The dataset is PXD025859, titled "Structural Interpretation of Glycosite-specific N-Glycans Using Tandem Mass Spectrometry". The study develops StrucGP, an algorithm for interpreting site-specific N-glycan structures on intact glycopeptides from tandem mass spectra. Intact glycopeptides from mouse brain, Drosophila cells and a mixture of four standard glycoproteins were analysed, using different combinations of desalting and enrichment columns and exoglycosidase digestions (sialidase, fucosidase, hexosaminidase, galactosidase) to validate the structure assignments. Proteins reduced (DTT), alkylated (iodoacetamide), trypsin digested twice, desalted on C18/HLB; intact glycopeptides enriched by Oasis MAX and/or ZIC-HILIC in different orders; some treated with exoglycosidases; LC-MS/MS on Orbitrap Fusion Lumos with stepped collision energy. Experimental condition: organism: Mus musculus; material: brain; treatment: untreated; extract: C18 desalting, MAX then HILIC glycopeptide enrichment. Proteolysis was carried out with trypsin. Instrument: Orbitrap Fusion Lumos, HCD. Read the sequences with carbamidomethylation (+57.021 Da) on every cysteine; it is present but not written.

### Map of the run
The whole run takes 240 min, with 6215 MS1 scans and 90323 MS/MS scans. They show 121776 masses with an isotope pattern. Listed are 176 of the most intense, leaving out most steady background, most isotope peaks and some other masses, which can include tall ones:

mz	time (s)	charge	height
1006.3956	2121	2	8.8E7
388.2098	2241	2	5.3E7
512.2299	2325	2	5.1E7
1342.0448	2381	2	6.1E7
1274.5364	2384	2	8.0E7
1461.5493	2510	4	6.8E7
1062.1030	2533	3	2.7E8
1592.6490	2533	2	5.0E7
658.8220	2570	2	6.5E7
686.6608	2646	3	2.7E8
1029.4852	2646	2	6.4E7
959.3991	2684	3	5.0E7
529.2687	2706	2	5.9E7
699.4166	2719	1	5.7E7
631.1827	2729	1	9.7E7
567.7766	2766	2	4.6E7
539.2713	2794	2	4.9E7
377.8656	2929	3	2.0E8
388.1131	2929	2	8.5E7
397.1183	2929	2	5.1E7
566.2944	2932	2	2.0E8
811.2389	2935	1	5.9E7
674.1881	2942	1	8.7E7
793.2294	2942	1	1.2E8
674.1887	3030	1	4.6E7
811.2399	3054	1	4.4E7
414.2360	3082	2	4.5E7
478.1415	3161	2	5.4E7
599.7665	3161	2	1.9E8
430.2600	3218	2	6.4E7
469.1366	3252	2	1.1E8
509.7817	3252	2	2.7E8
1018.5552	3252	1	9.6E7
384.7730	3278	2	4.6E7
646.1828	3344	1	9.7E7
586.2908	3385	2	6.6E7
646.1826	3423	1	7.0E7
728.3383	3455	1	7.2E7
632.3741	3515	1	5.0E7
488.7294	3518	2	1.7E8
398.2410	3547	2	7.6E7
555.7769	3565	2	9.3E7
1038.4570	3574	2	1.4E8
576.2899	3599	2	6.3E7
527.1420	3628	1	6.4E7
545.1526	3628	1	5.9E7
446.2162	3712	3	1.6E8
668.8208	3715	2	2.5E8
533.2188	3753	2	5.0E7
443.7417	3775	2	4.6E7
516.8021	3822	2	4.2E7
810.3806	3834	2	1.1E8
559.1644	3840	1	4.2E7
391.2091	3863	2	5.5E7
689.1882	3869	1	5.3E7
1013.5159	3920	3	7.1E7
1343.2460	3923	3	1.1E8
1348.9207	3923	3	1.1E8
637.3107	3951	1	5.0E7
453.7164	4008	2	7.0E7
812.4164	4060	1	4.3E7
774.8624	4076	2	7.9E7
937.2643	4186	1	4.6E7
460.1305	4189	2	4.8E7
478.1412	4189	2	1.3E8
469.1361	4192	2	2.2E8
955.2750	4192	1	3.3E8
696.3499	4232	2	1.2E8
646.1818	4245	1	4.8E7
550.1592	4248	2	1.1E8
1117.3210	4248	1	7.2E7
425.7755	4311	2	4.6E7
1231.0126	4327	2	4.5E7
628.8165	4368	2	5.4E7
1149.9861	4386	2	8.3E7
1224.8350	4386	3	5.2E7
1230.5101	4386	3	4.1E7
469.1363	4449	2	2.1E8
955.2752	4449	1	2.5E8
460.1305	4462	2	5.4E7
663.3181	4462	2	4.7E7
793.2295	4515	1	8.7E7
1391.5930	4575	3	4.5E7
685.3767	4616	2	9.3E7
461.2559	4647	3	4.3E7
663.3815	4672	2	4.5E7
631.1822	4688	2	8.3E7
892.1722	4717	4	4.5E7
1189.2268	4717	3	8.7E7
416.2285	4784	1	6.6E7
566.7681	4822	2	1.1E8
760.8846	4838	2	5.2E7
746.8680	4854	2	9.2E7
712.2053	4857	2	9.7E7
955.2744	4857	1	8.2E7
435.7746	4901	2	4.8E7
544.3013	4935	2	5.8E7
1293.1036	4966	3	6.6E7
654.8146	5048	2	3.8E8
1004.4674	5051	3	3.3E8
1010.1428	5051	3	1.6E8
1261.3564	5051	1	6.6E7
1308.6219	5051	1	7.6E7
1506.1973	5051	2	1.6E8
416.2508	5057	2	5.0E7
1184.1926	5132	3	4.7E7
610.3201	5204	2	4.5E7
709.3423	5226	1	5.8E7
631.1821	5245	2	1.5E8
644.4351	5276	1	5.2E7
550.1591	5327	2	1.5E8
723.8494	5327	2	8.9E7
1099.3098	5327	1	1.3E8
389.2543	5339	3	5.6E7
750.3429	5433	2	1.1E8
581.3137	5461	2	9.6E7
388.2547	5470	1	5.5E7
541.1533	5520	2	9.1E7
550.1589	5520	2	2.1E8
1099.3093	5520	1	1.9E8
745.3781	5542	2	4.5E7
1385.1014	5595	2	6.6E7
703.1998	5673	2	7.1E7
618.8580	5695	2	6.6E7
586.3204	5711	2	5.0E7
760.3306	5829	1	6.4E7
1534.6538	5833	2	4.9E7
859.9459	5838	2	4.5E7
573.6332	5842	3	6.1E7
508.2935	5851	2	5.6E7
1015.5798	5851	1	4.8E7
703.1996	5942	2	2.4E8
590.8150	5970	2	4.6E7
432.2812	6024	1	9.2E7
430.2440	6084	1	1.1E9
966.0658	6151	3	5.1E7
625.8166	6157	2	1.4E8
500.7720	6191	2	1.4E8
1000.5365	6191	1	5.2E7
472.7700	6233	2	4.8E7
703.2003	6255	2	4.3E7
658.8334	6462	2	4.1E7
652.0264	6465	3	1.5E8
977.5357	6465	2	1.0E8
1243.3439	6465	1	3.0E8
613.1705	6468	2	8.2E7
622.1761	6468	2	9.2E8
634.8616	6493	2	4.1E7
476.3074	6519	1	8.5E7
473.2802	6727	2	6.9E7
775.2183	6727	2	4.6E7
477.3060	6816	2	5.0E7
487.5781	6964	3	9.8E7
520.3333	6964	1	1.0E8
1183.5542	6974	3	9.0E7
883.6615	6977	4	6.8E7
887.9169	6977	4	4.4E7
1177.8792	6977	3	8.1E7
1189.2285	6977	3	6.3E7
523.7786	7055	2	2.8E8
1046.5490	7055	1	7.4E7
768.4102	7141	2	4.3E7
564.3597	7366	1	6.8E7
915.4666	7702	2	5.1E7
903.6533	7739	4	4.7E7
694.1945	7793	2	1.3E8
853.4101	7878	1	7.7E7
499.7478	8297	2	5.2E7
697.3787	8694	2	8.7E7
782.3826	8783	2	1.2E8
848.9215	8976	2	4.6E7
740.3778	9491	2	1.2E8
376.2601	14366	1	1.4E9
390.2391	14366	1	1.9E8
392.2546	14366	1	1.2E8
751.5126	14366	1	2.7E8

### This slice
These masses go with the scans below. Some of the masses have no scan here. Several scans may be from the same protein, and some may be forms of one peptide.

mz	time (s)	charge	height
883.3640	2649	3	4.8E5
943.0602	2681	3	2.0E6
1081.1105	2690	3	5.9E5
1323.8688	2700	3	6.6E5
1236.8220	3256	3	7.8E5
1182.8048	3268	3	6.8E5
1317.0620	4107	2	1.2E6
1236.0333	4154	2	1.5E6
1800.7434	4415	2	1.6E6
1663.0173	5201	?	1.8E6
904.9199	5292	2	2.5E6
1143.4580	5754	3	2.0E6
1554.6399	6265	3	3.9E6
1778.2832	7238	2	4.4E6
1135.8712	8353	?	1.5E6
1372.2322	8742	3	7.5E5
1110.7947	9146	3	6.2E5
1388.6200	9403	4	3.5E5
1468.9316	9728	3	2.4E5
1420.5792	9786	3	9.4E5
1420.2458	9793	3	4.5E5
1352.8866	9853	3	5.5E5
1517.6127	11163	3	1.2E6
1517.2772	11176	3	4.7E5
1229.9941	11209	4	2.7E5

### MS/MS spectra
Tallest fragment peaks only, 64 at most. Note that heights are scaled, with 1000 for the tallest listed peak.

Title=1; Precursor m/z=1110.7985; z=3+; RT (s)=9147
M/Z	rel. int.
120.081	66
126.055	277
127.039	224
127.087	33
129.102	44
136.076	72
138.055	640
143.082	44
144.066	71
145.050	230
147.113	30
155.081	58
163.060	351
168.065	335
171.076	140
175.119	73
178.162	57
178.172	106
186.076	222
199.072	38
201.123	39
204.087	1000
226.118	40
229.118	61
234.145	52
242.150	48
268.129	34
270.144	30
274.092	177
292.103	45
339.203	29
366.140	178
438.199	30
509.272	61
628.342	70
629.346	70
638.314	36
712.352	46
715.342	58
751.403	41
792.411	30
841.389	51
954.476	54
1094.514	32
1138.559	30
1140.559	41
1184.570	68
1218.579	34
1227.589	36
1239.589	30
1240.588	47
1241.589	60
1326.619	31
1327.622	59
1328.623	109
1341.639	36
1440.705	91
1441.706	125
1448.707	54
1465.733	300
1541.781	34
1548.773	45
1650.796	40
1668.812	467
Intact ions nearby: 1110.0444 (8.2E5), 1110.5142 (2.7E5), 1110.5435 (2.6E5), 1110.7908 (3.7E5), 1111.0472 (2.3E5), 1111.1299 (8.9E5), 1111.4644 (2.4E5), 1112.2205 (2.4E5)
First choice: IDVNSWIENFTK, glycosylated (about 1865 Da of glycan, composition uncertain)
Reliability: 90%
Close rivals: -
Annotation:
  120.081 imm. F
  129.102 y1-H2O
  138.055 ox HexNAc fragment
  144.066 ox HexNAc fragment
  147.113 y1
  168.065 ox HexNAc-2H2O
  186.076 ox HexNAc-H2O
  201.123 a2
  204.087 ox HexNAc
  229.118 b2
  366.140 ox HexHexNAc
  509.272 y4
  638.314 y5
  715.342 b6
  751.403 y6
  1138.559 y9
  1218.579 b10
  1465.733 Y0
  1668.812 Y1

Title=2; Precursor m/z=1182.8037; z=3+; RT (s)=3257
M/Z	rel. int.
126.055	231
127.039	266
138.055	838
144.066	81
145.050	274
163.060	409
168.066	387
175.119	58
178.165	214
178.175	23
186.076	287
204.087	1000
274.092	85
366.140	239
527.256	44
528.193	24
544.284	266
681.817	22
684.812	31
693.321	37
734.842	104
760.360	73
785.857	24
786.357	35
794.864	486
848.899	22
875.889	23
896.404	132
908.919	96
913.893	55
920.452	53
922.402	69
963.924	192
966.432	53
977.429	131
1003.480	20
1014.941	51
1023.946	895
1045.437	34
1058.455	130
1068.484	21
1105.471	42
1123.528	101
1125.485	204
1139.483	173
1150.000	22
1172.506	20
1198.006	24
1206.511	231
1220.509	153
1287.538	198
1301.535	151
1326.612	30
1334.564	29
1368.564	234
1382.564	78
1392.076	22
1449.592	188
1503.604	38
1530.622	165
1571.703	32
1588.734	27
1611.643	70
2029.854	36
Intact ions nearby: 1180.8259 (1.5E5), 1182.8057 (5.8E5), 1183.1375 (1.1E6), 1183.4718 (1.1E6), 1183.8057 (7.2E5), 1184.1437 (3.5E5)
First choice: DDLDPERNESEPGSQR plus an N-glycan near 1703 Da; its composition is open
Reliability: 90%
Close rivals: -
Annotation:
  138.055 ox HexNAc fragment
  144.066 ox HexNAc fragment
  168.066 ox HexNAc-2H2O
  175.119 y1
  186.076 ox HexNAc-H2O
  204.087 ox HexNAc
  366.140 ox HexHexNAc
  527.256 y5-NH3
  528.193 ox Hex2HexNAc
  544.284 y5
  684.812 y12-NH3++
  693.321 y12++
  760.360 y7
  922.402 Y0++
  1023.946 Y1++
  1125.485 Y2++
  1206.511 Y3++
  1287.538 Y4++
  1368.564 Y5++

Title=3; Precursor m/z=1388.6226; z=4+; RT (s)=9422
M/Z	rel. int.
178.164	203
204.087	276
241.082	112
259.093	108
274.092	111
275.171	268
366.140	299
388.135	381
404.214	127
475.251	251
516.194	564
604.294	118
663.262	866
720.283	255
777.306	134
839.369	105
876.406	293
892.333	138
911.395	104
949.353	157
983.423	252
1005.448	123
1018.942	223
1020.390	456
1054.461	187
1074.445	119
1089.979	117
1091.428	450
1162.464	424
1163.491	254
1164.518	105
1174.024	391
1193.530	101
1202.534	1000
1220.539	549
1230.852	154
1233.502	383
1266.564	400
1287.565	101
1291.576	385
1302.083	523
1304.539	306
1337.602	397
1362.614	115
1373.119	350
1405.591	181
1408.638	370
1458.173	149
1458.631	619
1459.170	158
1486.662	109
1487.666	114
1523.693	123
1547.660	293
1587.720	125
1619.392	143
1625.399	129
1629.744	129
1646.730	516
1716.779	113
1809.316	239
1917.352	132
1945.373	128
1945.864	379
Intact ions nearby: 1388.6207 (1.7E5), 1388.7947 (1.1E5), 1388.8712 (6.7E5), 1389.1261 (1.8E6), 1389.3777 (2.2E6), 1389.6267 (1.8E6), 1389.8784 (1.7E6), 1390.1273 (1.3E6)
First choice: no confident match

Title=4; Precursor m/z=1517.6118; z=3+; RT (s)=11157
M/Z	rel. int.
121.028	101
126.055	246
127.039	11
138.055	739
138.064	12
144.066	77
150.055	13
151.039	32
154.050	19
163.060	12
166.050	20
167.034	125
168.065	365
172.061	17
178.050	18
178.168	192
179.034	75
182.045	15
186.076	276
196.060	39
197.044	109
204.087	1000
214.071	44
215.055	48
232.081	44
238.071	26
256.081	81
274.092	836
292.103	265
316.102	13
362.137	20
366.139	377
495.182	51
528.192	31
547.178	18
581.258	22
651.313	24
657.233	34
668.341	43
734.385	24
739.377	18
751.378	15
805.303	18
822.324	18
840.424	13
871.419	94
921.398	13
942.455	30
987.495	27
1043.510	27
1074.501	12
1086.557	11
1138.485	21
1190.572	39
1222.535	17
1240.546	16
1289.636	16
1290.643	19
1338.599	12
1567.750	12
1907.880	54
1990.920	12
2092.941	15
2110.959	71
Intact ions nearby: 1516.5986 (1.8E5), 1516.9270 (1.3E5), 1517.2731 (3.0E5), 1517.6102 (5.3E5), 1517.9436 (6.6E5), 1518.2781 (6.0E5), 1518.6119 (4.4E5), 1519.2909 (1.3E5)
First choice: SLDNDNYVFTAPYFNK carrying about 2642 Da of N-glycan of unsettled composition, taking the precursor as the M+1 isotope peak
Reliability: 90%
Close rivals: -
Annotation:
  138.055 ox HexNAc fragment
  144.066 ox HexNAc fragment
  168.065 ox HexNAc-2H2O
  186.076 ox HexNAc-H2O
  204.087 ox HexNAc
  274.092 ox NeuAc-H2O
  292.103 ox NeuAc
  366.139 ox HexHexNAc
  528.192 ox Hex2HexNAc
  651.313 y5-NH3
  657.233 ox HexHexNAcNeuAc
  668.341 y5
  739.377 y6
  805.303 b7-NH3
  822.324 b7
  840.424 y7
  921.398 b8
  987.495 y8
  1086.557 y9
  1222.535 b11-H2O
  1240.546 b11
  1907.880 Y0
  2110.959 Y1

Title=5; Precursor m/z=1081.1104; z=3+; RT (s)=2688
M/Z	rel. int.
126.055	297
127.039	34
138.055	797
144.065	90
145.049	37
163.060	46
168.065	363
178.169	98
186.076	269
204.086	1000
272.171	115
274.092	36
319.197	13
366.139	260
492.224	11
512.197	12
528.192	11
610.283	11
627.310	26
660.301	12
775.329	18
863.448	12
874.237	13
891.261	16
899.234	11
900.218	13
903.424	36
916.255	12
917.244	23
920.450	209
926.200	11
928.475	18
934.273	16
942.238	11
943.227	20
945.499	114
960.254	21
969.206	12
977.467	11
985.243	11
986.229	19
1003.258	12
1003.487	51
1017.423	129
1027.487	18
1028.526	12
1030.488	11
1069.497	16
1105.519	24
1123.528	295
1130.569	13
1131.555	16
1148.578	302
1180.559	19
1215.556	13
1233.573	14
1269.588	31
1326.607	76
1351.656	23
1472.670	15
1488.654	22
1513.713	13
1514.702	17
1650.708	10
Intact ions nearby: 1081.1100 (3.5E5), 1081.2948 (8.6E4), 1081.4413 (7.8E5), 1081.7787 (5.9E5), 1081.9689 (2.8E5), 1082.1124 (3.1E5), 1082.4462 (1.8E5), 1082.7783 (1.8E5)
First choice: unassigned

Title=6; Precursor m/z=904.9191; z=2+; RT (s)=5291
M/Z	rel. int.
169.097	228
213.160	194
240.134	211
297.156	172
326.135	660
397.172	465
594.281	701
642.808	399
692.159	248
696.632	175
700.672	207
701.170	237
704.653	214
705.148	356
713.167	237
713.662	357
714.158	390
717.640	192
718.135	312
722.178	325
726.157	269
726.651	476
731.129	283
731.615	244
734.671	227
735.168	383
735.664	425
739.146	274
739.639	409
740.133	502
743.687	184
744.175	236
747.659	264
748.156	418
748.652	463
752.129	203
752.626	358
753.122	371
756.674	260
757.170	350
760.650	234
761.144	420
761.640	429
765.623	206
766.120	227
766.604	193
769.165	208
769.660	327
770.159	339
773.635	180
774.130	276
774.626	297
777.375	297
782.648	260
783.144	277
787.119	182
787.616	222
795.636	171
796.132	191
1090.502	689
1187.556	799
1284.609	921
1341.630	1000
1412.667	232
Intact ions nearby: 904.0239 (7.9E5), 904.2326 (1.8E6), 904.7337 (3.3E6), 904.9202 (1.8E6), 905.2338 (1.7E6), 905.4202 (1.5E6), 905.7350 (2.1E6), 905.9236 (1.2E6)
First choice: [Acetyl]-ADPAAGPPPSEGEESTVR
Reliability: 90%
Close rivals: -
Annotation:
  240.134 PAA internal
  297.156 PAAG internal
  326.135 b3
  397.172 b4
  594.281 y11++
  642.808 y12++
  777.375 y7
  1090.502 y10
  1187.556 y11
  1284.609 y12
  1341.630 y13
  1412.667 y14

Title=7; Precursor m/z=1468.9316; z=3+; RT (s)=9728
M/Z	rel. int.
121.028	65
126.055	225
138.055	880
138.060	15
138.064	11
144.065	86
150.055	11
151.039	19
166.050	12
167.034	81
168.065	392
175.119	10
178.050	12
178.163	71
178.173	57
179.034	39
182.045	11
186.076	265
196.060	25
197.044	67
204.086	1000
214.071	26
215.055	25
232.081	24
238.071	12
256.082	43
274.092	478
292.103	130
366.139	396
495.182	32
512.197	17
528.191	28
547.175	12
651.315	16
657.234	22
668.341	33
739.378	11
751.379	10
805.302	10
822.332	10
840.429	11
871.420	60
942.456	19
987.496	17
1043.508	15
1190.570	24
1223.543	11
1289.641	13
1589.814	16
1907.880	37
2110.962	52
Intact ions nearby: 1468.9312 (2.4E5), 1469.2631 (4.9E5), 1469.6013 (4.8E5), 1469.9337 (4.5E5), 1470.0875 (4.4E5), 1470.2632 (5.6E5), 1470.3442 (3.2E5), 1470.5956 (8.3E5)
First choice: SLDNDNYVFTAPYFNK plus an N-glycan near 2497 Da; its composition is open
Reliability: 90%
Close rivals: -
Annotation:
  138.055 ox HexNAc fragment
  144.065 ox HexNAc fragment
  168.065 ox HexNAc-2H2O
  186.076 ox HexNAc-H2O
  204.086 ox HexNAc
  366.139 ox HexHexNAc
  512.197 ox HexHexNAcFuc
  528.191 ox Hex2HexNAc
  651.315 y5-NH3
  668.341 y5
  739.378 y6
  805.302 b7-NH3
  822.332 b7
  840.429 y7
  987.496 y8
  1907.880 Y0
  2110.962 Y1

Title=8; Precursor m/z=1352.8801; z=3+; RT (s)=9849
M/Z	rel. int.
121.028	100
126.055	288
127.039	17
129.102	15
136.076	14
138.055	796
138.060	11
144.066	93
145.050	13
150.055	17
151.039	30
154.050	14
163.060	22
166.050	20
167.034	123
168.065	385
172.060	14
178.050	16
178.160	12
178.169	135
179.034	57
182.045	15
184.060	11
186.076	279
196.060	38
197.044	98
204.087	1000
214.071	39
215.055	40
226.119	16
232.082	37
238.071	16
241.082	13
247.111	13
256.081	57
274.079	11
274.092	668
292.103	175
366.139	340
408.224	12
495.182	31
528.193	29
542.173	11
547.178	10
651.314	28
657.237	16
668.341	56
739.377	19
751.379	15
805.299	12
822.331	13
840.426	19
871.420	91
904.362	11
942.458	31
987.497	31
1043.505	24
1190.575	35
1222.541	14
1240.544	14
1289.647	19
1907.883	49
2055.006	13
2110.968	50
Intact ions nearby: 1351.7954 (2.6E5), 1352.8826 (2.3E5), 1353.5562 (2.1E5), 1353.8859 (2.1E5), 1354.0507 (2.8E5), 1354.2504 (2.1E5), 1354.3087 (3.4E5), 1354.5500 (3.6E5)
First choice: SLDNDNYVFTAPYFNK, glycosylated (about 2148 Da of glycan, composition uncertain), taking the precursor as the M+1 isotope peak
Reliability: 90%
Close rivals: -
Annotation:
  129.102 y1-H2O
  136.076 imm. Y
  138.055 ox HexNAc fragment
  144.066 ox HexNAc fragment
  168.065 ox HexNAc-2H2O
  186.076 ox HexNAc-H2O
  204.087 ox HexNAc
  274.092 ox NeuAc-H2O
  292.103 ox NeuAc
  366.139 ox HexHexNAc
  408.224 y3
  528.193 ox Hex2HexNAc
  651.314 y5-NH3
  657.237 ox HexHexNAcNeuAc
  668.341 y5
  739.377 y6
  805.299 b7-NH3
  822.331 b7
  840.426 y7
  904.362 b8-NH3
  987.497 y8
  1222.541 b11-H2O
  1240.544 b11
  1907.883 Y0
  2110.968 Y1

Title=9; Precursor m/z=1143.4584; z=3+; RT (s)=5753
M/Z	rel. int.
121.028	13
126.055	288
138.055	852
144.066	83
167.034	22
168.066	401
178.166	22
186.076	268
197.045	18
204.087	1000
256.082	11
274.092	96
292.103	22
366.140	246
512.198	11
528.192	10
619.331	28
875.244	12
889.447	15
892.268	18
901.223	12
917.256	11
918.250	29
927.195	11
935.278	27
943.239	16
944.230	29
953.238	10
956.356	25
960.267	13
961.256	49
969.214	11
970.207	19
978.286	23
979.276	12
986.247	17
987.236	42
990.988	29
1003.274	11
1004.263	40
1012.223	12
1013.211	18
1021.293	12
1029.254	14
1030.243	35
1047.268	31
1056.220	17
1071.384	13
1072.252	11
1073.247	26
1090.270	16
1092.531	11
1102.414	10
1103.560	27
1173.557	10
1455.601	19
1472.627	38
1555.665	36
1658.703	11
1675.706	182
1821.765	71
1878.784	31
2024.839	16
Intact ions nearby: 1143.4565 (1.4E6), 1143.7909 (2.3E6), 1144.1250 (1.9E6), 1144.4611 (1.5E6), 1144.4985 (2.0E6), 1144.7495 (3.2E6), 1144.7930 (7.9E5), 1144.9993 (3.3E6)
First choice: not identified

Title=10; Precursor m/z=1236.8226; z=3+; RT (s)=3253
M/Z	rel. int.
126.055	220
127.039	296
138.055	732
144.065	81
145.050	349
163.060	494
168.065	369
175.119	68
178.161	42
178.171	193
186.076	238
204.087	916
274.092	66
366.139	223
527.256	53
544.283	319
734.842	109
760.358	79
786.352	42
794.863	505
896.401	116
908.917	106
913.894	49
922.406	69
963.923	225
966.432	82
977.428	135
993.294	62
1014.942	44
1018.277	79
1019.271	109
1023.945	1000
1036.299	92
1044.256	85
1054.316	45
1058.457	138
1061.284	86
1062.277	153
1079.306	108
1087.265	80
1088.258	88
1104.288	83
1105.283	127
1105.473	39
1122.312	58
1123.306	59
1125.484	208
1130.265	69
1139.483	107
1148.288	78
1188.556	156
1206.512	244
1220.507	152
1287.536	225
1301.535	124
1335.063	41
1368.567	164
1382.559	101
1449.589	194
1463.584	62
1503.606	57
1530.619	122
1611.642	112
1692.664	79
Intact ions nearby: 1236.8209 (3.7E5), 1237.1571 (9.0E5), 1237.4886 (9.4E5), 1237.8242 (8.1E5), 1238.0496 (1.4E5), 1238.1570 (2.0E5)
First choice: DDLDPERN[Glycan:HexNAc2Hex9]ESEPGSQR
Reliability: 90%
Close rivals: -
Annotation:
  138.055 ox HexNAc fragment
  144.065 ox HexNAc fragment
  168.065 ox HexNAc-2H2O
  175.119 y1
  186.076 ox HexNAc-H2O
  204.087 ox HexNAc
  366.139 ox HexHexNAc
  527.256 y5-NH3
  544.283 y5
  760.358 y7
  922.406 Y0++
  1023.945 Y1++
  1125.484 Y2++
  1206.512 Y3++
  1287.536 Y4++
  1368.567 Y5++

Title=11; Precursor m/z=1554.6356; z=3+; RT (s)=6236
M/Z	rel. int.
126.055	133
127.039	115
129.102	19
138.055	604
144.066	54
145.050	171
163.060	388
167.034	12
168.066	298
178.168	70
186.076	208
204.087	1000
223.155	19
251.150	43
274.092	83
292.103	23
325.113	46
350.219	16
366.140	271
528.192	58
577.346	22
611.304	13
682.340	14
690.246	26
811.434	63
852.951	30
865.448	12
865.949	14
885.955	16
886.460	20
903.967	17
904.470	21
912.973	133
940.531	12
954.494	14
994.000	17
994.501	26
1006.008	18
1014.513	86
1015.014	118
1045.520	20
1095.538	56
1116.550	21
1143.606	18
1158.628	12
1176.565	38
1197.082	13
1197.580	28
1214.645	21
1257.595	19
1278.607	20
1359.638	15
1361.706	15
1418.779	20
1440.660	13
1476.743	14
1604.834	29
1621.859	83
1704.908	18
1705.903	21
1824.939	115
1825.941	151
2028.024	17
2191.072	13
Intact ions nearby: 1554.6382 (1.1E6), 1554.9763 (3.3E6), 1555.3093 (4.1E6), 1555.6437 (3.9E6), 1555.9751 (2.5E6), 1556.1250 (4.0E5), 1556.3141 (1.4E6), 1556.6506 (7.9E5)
First choice: HLVNISLYAFNK with an N-glycan of about 3243 Da, composition not settled
Reliability: 90%
Close rivals: -
Annotation:
  129.102 y1-H2O
  138.055 ox HexNAc fragment
  144.066 ox HexNAc fragment
  168.066 ox HexNAc-2H2O
  186.076 ox HexNAc-H2O
  204.087 ox HexNAc
  223.155 a2
  251.150 b2
  274.092 ox NeuAc-H2O
  292.103 ox NeuAc
  350.219 b3
  366.140 ox HexHexNAc
  528.192 ox Hex2HexNAc
  577.346 b5
  811.434 Y1++
  912.973 Y2++
  940.531 b8
  994.000 Y3++
  994.501 Y3++ 13C
  1158.628 b10
  1418.779 Y0
  1621.859 Y1
  1824.939 Y2
  1825.941 Y2 13C

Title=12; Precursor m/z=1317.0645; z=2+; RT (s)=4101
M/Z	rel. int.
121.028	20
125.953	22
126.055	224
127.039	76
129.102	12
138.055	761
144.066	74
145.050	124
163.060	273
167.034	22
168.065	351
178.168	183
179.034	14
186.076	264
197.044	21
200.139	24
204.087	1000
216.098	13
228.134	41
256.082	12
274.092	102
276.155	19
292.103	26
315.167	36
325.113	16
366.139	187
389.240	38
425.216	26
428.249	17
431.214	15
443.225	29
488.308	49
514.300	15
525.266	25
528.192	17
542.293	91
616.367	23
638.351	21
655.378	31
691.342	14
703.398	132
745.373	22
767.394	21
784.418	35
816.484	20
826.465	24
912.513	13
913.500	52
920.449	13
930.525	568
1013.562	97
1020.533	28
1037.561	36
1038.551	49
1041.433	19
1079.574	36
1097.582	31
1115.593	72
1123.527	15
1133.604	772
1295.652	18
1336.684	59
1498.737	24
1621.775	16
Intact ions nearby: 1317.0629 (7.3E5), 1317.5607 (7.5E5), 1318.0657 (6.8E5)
First choice: NISQVLEK plus an N-glycan near 1703 Da; its composition is open
Reliability: 90%
Close rivals: -
Annotation:
  129.102 y1-H2O
  138.055 ox HexNAc fragment
  144.066 ox HexNAc fragment
  168.065 ox HexNAc-2H2O
  186.076 ox HexNAc-H2O
  200.139 a2
  204.087 ox HexNAc
  216.098 SQ internal
  228.134 b2
  276.155 y2
  315.167 b3
  366.139 ox HexHexNAc
  389.240 y3
  425.216 b4-H2O
  428.249 ISQV internal
  443.225 b4
  488.308 y4
  514.300 a5
  525.266 b5-NH3
  528.192 ox Hex2HexNAc
  542.293 b5
  616.367 y5
  638.351 b6-NH3
  655.378 b6
  703.398 y6
  767.394 b7-NH3
  784.418 b7
  816.484 y7
  930.525 Y0
  1133.604 Y1
  1336.684 Y2
  1498.737 Y3

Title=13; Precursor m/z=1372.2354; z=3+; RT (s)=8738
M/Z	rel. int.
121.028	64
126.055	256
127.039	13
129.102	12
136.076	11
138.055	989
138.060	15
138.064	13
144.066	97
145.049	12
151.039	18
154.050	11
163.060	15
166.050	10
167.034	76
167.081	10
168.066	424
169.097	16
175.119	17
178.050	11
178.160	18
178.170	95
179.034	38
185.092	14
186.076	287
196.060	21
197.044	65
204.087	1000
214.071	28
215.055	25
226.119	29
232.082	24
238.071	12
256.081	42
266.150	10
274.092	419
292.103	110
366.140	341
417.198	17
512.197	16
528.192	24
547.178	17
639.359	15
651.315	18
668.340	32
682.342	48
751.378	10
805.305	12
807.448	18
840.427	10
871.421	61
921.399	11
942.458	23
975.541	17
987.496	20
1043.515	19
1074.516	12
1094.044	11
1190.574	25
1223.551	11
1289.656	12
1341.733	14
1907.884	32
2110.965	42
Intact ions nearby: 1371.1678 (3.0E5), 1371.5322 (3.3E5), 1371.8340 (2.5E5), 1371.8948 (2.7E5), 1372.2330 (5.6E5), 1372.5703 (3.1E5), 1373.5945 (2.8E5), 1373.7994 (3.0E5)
First choice: SLDNDNYVFTAPYFNK plus an N-glycan near 2206 Da; its composition is open, taking the precursor as the M+1 isotope peak
Reliability: 90%
Close rivals: -
Annotation:
  129.102 y1-H2O
  136.076 imm. Y
  138.055 ox HexNAc fragment
  144.066 ox HexNAc fragment
  168.066 ox HexNAc-2H2O
  169.097 AP internal
  186.076 ox HexNAc-H2O
  204.087 ox HexNAc
  274.092 ox NeuAc-H2O
  292.103 ox NeuAc
  366.140 ox HexHexNAc
  512.197 ox HexHexNAcFuc
  528.192 ox Hex2HexNAc
  651.315 y5-NH3
  668.340 y5
  682.342 y11++
  805.305 b7-NH3
  840.427 y7
  921.399 b8
  987.496 y8
  1907.884 Y0
  2110.965 Y1

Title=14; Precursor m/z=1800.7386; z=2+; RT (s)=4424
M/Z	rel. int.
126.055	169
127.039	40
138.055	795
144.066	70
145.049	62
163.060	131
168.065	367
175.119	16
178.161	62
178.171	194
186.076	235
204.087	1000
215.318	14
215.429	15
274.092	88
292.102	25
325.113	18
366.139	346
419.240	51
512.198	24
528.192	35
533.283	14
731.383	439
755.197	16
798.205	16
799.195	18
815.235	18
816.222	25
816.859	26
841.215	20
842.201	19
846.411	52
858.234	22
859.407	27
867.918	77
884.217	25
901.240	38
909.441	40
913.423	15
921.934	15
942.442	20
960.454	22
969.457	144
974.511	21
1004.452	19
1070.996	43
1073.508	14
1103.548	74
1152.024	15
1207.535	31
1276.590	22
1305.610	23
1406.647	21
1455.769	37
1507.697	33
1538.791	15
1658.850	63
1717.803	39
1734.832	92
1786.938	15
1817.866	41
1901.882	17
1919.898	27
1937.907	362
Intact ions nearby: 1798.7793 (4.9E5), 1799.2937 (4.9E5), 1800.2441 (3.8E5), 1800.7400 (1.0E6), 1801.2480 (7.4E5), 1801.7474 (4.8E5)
First choice: INTTSDEKDPTNPFR carrying about 1865 Da of N-glycan of unsettled composition, taking the precursor as the M+1 isotope peak
Reliability: 90%
Close rivals: -
Annotation:
  138.055 ox HexNAc fragment
  144.066 ox HexNAc fragment
  168.065 ox HexNAc-2H2O
  175.119 y1
  186.076 ox HexNAc-H2O
  204.087 ox HexNAc
  366.139 ox HexHexNAc
  419.240 y3
  528.192 ox Hex2HexNAc
  533.283 y4
  731.383 y6
  846.411 y7
  867.918 Y0++
  969.457 Y1++
  974.511 y8
  1004.452 b9
  1070.996 Y2++
  1103.548 y9
  1152.024 Y3++
  1305.610 y11
  1406.647 y12
  1507.697 y13
  1734.832 Y0
  1937.907 Y1

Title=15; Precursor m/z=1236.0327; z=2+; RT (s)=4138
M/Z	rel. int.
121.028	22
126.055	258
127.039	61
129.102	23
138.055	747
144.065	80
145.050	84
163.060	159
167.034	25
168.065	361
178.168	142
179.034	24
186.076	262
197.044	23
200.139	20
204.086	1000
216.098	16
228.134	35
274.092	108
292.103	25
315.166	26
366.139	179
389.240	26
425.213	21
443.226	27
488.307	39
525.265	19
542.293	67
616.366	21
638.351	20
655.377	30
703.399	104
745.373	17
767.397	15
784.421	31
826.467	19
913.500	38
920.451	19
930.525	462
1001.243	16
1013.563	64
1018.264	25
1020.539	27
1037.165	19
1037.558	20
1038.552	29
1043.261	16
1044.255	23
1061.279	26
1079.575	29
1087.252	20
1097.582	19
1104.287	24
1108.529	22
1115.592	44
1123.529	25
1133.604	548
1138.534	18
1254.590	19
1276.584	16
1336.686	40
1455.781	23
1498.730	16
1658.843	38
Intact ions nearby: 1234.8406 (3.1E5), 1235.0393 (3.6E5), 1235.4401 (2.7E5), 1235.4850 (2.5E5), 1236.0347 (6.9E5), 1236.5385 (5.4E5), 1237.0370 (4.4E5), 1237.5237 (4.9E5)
First choice: NISQVLEK, glycosylated (about 1541 Da of glycan, composition uncertain)
Reliability: 90%
Close rivals: -
Annotation:
  129.102 y1-H2O
  138.055 ox HexNAc fragment
  144.065 ox HexNAc fragment
  168.065 ox HexNAc-2H2O
  186.076 ox HexNAc-H2O
  200.139 a2
  204.086 ox HexNAc
  216.098 SQ internal
  228.134 b2
  315.166 b3
  366.139 ox HexHexNAc
  389.240 y3
  425.213 b4-H2O
  443.226 b4
  488.307 y4
  525.265 b5-NH3
  542.293 b5
  616.366 y5
  638.351 b6-NH3
  655.377 b6
  703.399 y6
  767.397 b7-NH3
  784.421 b7
  930.525 Y0
  1133.604 Y1
  1336.686 Y2
  1498.730 Y3

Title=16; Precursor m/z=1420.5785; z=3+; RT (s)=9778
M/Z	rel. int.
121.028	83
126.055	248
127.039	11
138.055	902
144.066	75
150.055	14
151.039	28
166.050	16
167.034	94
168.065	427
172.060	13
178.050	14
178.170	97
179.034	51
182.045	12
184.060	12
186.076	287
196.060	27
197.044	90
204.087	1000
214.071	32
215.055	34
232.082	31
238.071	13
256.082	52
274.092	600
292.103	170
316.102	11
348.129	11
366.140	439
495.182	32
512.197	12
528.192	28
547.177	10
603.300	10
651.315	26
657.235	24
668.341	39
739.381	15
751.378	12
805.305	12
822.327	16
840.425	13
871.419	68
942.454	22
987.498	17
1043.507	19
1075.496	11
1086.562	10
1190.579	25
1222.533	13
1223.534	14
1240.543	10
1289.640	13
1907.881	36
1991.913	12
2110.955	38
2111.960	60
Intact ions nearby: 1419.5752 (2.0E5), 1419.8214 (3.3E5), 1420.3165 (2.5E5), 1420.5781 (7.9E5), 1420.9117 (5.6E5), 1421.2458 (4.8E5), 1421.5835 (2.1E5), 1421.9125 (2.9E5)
First choice: SLDNDNYVFTAPYFN[Glycan:HexNAc4Hex5Fuc1NeuAc2]K as its M+1 isotope
Reliability: 90%
Close rivals: -
Annotation:
  138.055 ox HexNAc fragment
  144.066 ox HexNAc fragment
  168.065 ox HexNAc-2H2O
  186.076 ox HexNAc-H2O
  204.087 ox HexNAc
  274.092 ox NeuAc-H2O
  292.103 ox NeuAc
  366.140 ox HexHexNAc
  512.197 ox HexHexNAcFuc
  528.192 ox Hex2HexNAc
  651.315 y5-NH3
  657.235 ox HexHexNAcNeuAc
  668.341 y5
  739.381 y6
  805.305 b7-NH3
  822.327 b7
  840.425 y7
  987.498 y8
  1086.562 y9
  1222.533 b11-H2O
  1223.534 b11-H2O 13C
  1240.543 b11
  1907.881 Y0
  2110.955 Y1
  2111.960 Y1 13C

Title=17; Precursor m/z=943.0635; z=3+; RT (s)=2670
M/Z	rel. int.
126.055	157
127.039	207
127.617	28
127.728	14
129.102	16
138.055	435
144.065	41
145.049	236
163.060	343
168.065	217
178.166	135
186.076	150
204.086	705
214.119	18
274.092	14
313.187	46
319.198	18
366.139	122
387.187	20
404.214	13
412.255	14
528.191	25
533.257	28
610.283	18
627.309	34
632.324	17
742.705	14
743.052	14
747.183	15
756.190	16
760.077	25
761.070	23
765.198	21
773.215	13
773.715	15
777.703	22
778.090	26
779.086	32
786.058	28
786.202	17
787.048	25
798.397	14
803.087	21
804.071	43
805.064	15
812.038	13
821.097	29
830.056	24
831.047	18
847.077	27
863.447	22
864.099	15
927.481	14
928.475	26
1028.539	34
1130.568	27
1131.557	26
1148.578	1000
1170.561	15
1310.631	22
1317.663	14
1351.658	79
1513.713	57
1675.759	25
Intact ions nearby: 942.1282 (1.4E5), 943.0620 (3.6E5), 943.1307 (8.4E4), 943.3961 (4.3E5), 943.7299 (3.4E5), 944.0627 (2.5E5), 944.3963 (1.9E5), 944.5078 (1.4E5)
First choice: unidentified

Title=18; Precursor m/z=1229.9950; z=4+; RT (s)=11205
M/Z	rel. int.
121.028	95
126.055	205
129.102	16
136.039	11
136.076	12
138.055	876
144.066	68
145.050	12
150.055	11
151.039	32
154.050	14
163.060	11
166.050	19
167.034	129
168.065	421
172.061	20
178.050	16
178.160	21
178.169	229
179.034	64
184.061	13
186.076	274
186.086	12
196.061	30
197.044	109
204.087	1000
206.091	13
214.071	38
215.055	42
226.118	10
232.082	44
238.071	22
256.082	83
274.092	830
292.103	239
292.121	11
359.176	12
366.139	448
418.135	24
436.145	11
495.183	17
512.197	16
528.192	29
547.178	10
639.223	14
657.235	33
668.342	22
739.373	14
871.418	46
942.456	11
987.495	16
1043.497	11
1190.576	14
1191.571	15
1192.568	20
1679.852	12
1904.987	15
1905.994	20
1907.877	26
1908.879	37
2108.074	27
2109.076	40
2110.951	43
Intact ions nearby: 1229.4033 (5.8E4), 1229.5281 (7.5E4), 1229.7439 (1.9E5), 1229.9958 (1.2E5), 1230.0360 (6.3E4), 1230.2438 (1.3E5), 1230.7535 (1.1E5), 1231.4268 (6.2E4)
First choice: SLDNDNYVFTAPYFN[Glycan:HexNAc5Hex6Fuc1NeuAc3]K as its M+2 isotope
Reliability: 90%
Close rivals: -
Annotation:
  129.102 y1-H2O
  136.076 imm. Y
  138.055 ox HexNAc fragment
  144.066 ox HexNAc fragment
  168.065 ox HexNAc-2H2O
  186.076 ox HexNAc-H2O
  204.087 ox HexNAc
  274.092 ox NeuAc-H2O
  292.103 ox NeuAc
  366.139 ox HexHexNAc
  512.197 ox HexHexNAcFuc
  528.192 ox Hex2HexNAc
  657.235 ox HexHexNAcNeuAc
  668.342 y5
  739.373 y6
  987.495 y8
  1907.877 Y0
  1908.879 Y0 13C
  2110.951 Y1

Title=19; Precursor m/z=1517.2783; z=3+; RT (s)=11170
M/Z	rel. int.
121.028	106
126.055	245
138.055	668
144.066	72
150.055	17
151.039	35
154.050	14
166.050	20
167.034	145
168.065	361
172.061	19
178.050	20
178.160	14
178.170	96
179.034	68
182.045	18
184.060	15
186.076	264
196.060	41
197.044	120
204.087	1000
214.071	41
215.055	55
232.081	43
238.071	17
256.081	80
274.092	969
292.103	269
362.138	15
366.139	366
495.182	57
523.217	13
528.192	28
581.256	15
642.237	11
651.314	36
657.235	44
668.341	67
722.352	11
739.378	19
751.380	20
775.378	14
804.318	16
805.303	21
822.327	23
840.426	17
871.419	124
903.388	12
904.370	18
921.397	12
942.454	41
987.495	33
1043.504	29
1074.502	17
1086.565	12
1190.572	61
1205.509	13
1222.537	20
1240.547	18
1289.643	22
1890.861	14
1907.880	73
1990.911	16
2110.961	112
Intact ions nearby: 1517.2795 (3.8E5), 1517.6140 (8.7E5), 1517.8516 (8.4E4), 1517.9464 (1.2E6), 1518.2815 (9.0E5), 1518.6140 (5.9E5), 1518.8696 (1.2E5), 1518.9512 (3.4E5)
First choice: SLDNDNYVFTAPYFNK with an N-glycan of about 2642 Da, composition not settled
Reliability: 90%
Close rivals: -
Annotation:
  138.055 ox HexNAc fragment
  144.066 ox HexNAc fragment
  168.065 ox HexNAc-2H2O
  186.076 ox HexNAc-H2O
  204.087 ox HexNAc
  274.092 ox NeuAc-H2O
  292.103 ox NeuAc
  366.139 ox HexHexNAc
  528.192 ox Hex2HexNAc
  642.237 b6-NH3
  651.314 y5-NH3
  657.235 ox HexHexNAcNeuAc
  668.341 y5
  722.352 y6-NH3
  739.378 y6
  804.318 b7-H2O
  805.303 b7-NH3
  822.327 b7
  840.426 y7
  903.388 b8-H2O
  904.370 b8-NH3
  921.397 b8
  987.495 y8
  1086.565 y9
  1222.537 b11-H2O
  1240.547 b11
  1907.880 Y0
  2110.961 Y1

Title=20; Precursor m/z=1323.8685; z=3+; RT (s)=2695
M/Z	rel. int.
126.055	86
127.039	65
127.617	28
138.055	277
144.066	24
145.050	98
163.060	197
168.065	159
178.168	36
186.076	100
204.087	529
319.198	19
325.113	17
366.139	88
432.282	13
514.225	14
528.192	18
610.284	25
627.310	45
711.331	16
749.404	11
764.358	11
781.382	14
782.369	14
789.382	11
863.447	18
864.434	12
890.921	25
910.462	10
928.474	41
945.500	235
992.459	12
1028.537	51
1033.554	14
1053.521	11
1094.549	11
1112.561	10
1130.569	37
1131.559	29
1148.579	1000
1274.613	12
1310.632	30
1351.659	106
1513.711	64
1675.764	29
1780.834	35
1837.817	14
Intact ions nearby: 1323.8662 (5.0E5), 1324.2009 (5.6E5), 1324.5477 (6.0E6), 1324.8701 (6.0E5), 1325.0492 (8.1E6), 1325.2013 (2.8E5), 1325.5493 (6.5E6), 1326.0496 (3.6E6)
First choice: DAVNNITAK, glycosylated (about 3024 Da of glycan, composition uncertain)
Reliability: 90%
Close rivals: -
Annotation:
  138.055 ox HexNAc fragment
  144.066 ox HexNAc fragment
  168.065 ox HexNAc-2H2O
  186.076 ox HexNAc-H2O
  204.087 ox HexNAc
  319.198 y3
  366.139 ox HexHexNAc
  432.282 y4
  514.225 b5
  528.192 ox Hex2HexNAc
  610.284 b6-NH3
  627.310 b6
  711.331 b7-NH3
  781.382 b8-H2O
  782.369 b8-NH3
  945.500 Y0
  1148.579 Y1
  1351.659 Y2
  1513.711 Y3
  1675.764 Y4
  1837.817 Y5

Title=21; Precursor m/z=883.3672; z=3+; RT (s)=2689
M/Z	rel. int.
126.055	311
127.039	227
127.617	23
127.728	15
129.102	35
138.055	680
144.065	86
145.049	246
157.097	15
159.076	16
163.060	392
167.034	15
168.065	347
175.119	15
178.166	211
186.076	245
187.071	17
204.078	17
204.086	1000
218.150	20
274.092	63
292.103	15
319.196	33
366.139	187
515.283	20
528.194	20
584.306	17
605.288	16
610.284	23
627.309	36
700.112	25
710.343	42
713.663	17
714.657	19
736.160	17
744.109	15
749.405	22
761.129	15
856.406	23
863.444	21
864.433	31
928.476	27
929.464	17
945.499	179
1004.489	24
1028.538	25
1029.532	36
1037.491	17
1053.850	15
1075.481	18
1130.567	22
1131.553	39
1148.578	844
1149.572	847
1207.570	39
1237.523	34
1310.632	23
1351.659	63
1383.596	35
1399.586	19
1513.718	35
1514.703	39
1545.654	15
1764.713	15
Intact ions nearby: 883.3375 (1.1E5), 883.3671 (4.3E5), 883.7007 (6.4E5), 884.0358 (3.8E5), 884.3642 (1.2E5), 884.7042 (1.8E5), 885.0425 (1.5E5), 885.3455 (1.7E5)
First choice: DAVNNITAK, glycosylated (about 1703 Da of glycan, composition uncertain)
Reliability: 90%
Close rivals: -
Annotation:
  129.102 y1-H2O
  138.055 ox HexNAc fragment
  144.065 ox HexNAc fragment
  159.076 a2
  168.065 ox HexNAc-2H2O
  186.076 ox HexNAc-H2O
  187.071 b2
  204.086 ox HexNAc
  218.150 y2
  319.196 y3
  366.139 ox HexHexNAc
  528.194 ox Hex2HexNAc
  610.284 b6-NH3
  627.309 b6
  710.343 b7-H2O
  945.499 Y0
  1148.578 Y1
  1149.572 Y1 13C
  1351.659 Y2
  1513.718 Y3

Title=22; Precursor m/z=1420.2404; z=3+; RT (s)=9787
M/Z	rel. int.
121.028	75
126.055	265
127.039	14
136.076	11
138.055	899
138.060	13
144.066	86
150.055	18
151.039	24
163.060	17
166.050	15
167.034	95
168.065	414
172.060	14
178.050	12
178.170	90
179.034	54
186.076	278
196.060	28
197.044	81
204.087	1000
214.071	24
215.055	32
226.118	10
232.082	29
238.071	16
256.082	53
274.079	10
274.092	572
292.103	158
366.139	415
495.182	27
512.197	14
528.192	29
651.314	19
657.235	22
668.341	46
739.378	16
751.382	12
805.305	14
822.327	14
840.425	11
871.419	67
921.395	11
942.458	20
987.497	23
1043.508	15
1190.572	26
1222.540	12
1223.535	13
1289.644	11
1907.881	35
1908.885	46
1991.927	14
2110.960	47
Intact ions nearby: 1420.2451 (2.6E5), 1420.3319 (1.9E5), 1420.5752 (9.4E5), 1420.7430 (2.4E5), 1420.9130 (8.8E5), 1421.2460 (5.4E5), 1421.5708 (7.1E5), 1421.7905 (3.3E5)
First choice: SLDNDNYVFTAPYFN[Glycan:HexNAc4Hex5Fuc1NeuAc2]K
Reliability: 90%
Close rivals: -
Annotation:
  136.076 imm. Y
  138.055 ox HexNAc fragment
  144.066 ox HexNAc fragment
  168.065 ox HexNAc-2H2O
  186.076 ox HexNAc-H2O
  204.087 ox HexNAc
  274.092 ox NeuAc-H2O
  292.103 ox NeuAc
  366.139 ox HexHexNAc
  512.197 ox HexHexNAcFuc
  528.192 ox Hex2HexNAc
  651.314 y5-NH3
  657.235 ox HexHexNAcNeuAc
  668.341 y5
  739.378 y6
  805.305 b7-NH3
  822.327 b7
  840.425 y7
  921.395 b8
  987.497 y8
  1222.540 b11-H2O
  1223.535 b11-H2O 13C
  1907.881 Y0
  1908.885 Y0 13C
  2110.960 Y1

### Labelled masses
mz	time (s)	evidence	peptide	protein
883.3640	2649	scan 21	DAVNNITAK with an N-glycan of about 1703 Da, composition not settled	Cacna2d1
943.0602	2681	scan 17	unassigned	-
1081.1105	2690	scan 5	unassigned	-
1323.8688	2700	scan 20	DAVNNITAK plus an N-glycan near 3024 Da; its composition is open	Cacna2d1
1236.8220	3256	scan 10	DDLDPERN[Glycan:HexNAc2Hex9]ESEPGSQR	Cacna2d1
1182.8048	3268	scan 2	DDLDPERNESEPGSQR plus an N-glycan near 1703 Da; its composition is open	Cacna2d1
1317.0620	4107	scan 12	NISQVLEK plus an N-glycan near 1703 Da; its composition is open	Adam10
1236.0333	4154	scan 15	NISQVLEK plus an N-glycan near 1541 Da; its composition is open	Adam10
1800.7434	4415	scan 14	INTTSDEKDPTNPFR, glycosylated (about 1865 Da of glycan, composition uncertain), taking the precursor as the M+1 isotope peak	Adam10
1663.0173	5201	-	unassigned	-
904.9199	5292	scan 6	[Acetyl]-ADPAAGPPPSEGEESTVR	Prkcb
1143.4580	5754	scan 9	unassigned	-
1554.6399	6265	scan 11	HLVNISLYAFNK, glycosylated (about 3243 Da of glycan, composition uncertain)	Cacna2d1
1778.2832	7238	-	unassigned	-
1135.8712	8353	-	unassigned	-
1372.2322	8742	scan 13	SLDNDNYVFTAPYFNK plus an N-glycan near 2206 Da; its composition is open, taking the precursor as the M+1 isotope peak	Cacna2d1
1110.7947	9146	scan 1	IDVNSWIENFTK carrying about 1865 Da of N-glycan of unsettled composition	Cacna2d1
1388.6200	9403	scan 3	unassigned	-
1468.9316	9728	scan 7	SLDNDNYVFTAPYFNK carrying about 2497 Da of N-glycan of unsettled composition	Cacna2d1
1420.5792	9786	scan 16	SLDNDNYVFTAPYFN[Glycan:HexNAc4Hex5Fuc1NeuAc2]K as its M+1 isotope	Cacna2d1
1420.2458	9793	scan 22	SLDNDNYVFTAPYFN[Glycan:HexNAc4Hex5Fuc1NeuAc2]K	Cacna2d1
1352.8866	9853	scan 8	SLDNDNYVFTAPYFNK plus an N-glycan near 2148 Da; its composition is open, taking the precursor as the M+1 isotope peak	Cacna2d1
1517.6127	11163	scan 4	SLDNDNYVFTAPYFNK carrying about 2642 Da of N-glycan of unsettled composition, taking the precursor as the M+1 isotope peak	Cacna2d1
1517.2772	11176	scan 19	SLDNDNYVFTAPYFNK with an N-glycan of about 2642 Da, composition not settled	Cacna2d1
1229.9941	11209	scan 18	SLDNDNYVFTAPYFN[Glycan:HexNAc5Hex6Fuc1NeuAc3]K as its M+2 isotope	Cacna2d1

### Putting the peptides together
- Scans 1, 2, 4, 7, 8, 10, 11, 13, 16, 18, 19, 20, 21 and 22: 5 peptides of Voltage-dependent calcium channel subunit alpha-2/delta-1 (Cacna2d1, O08532). These scans cover residues 129-144, 320-328, 767-782, 816-827 and 885-896 of its 1103 residues.
- Scans 12, 14 and 15: 2 peptides of Disintegrin and metalloproteinase domain-containing protein 10 (Adam10, O35598). These scans cover residues 278-292 and 440-447 of its 749 residues.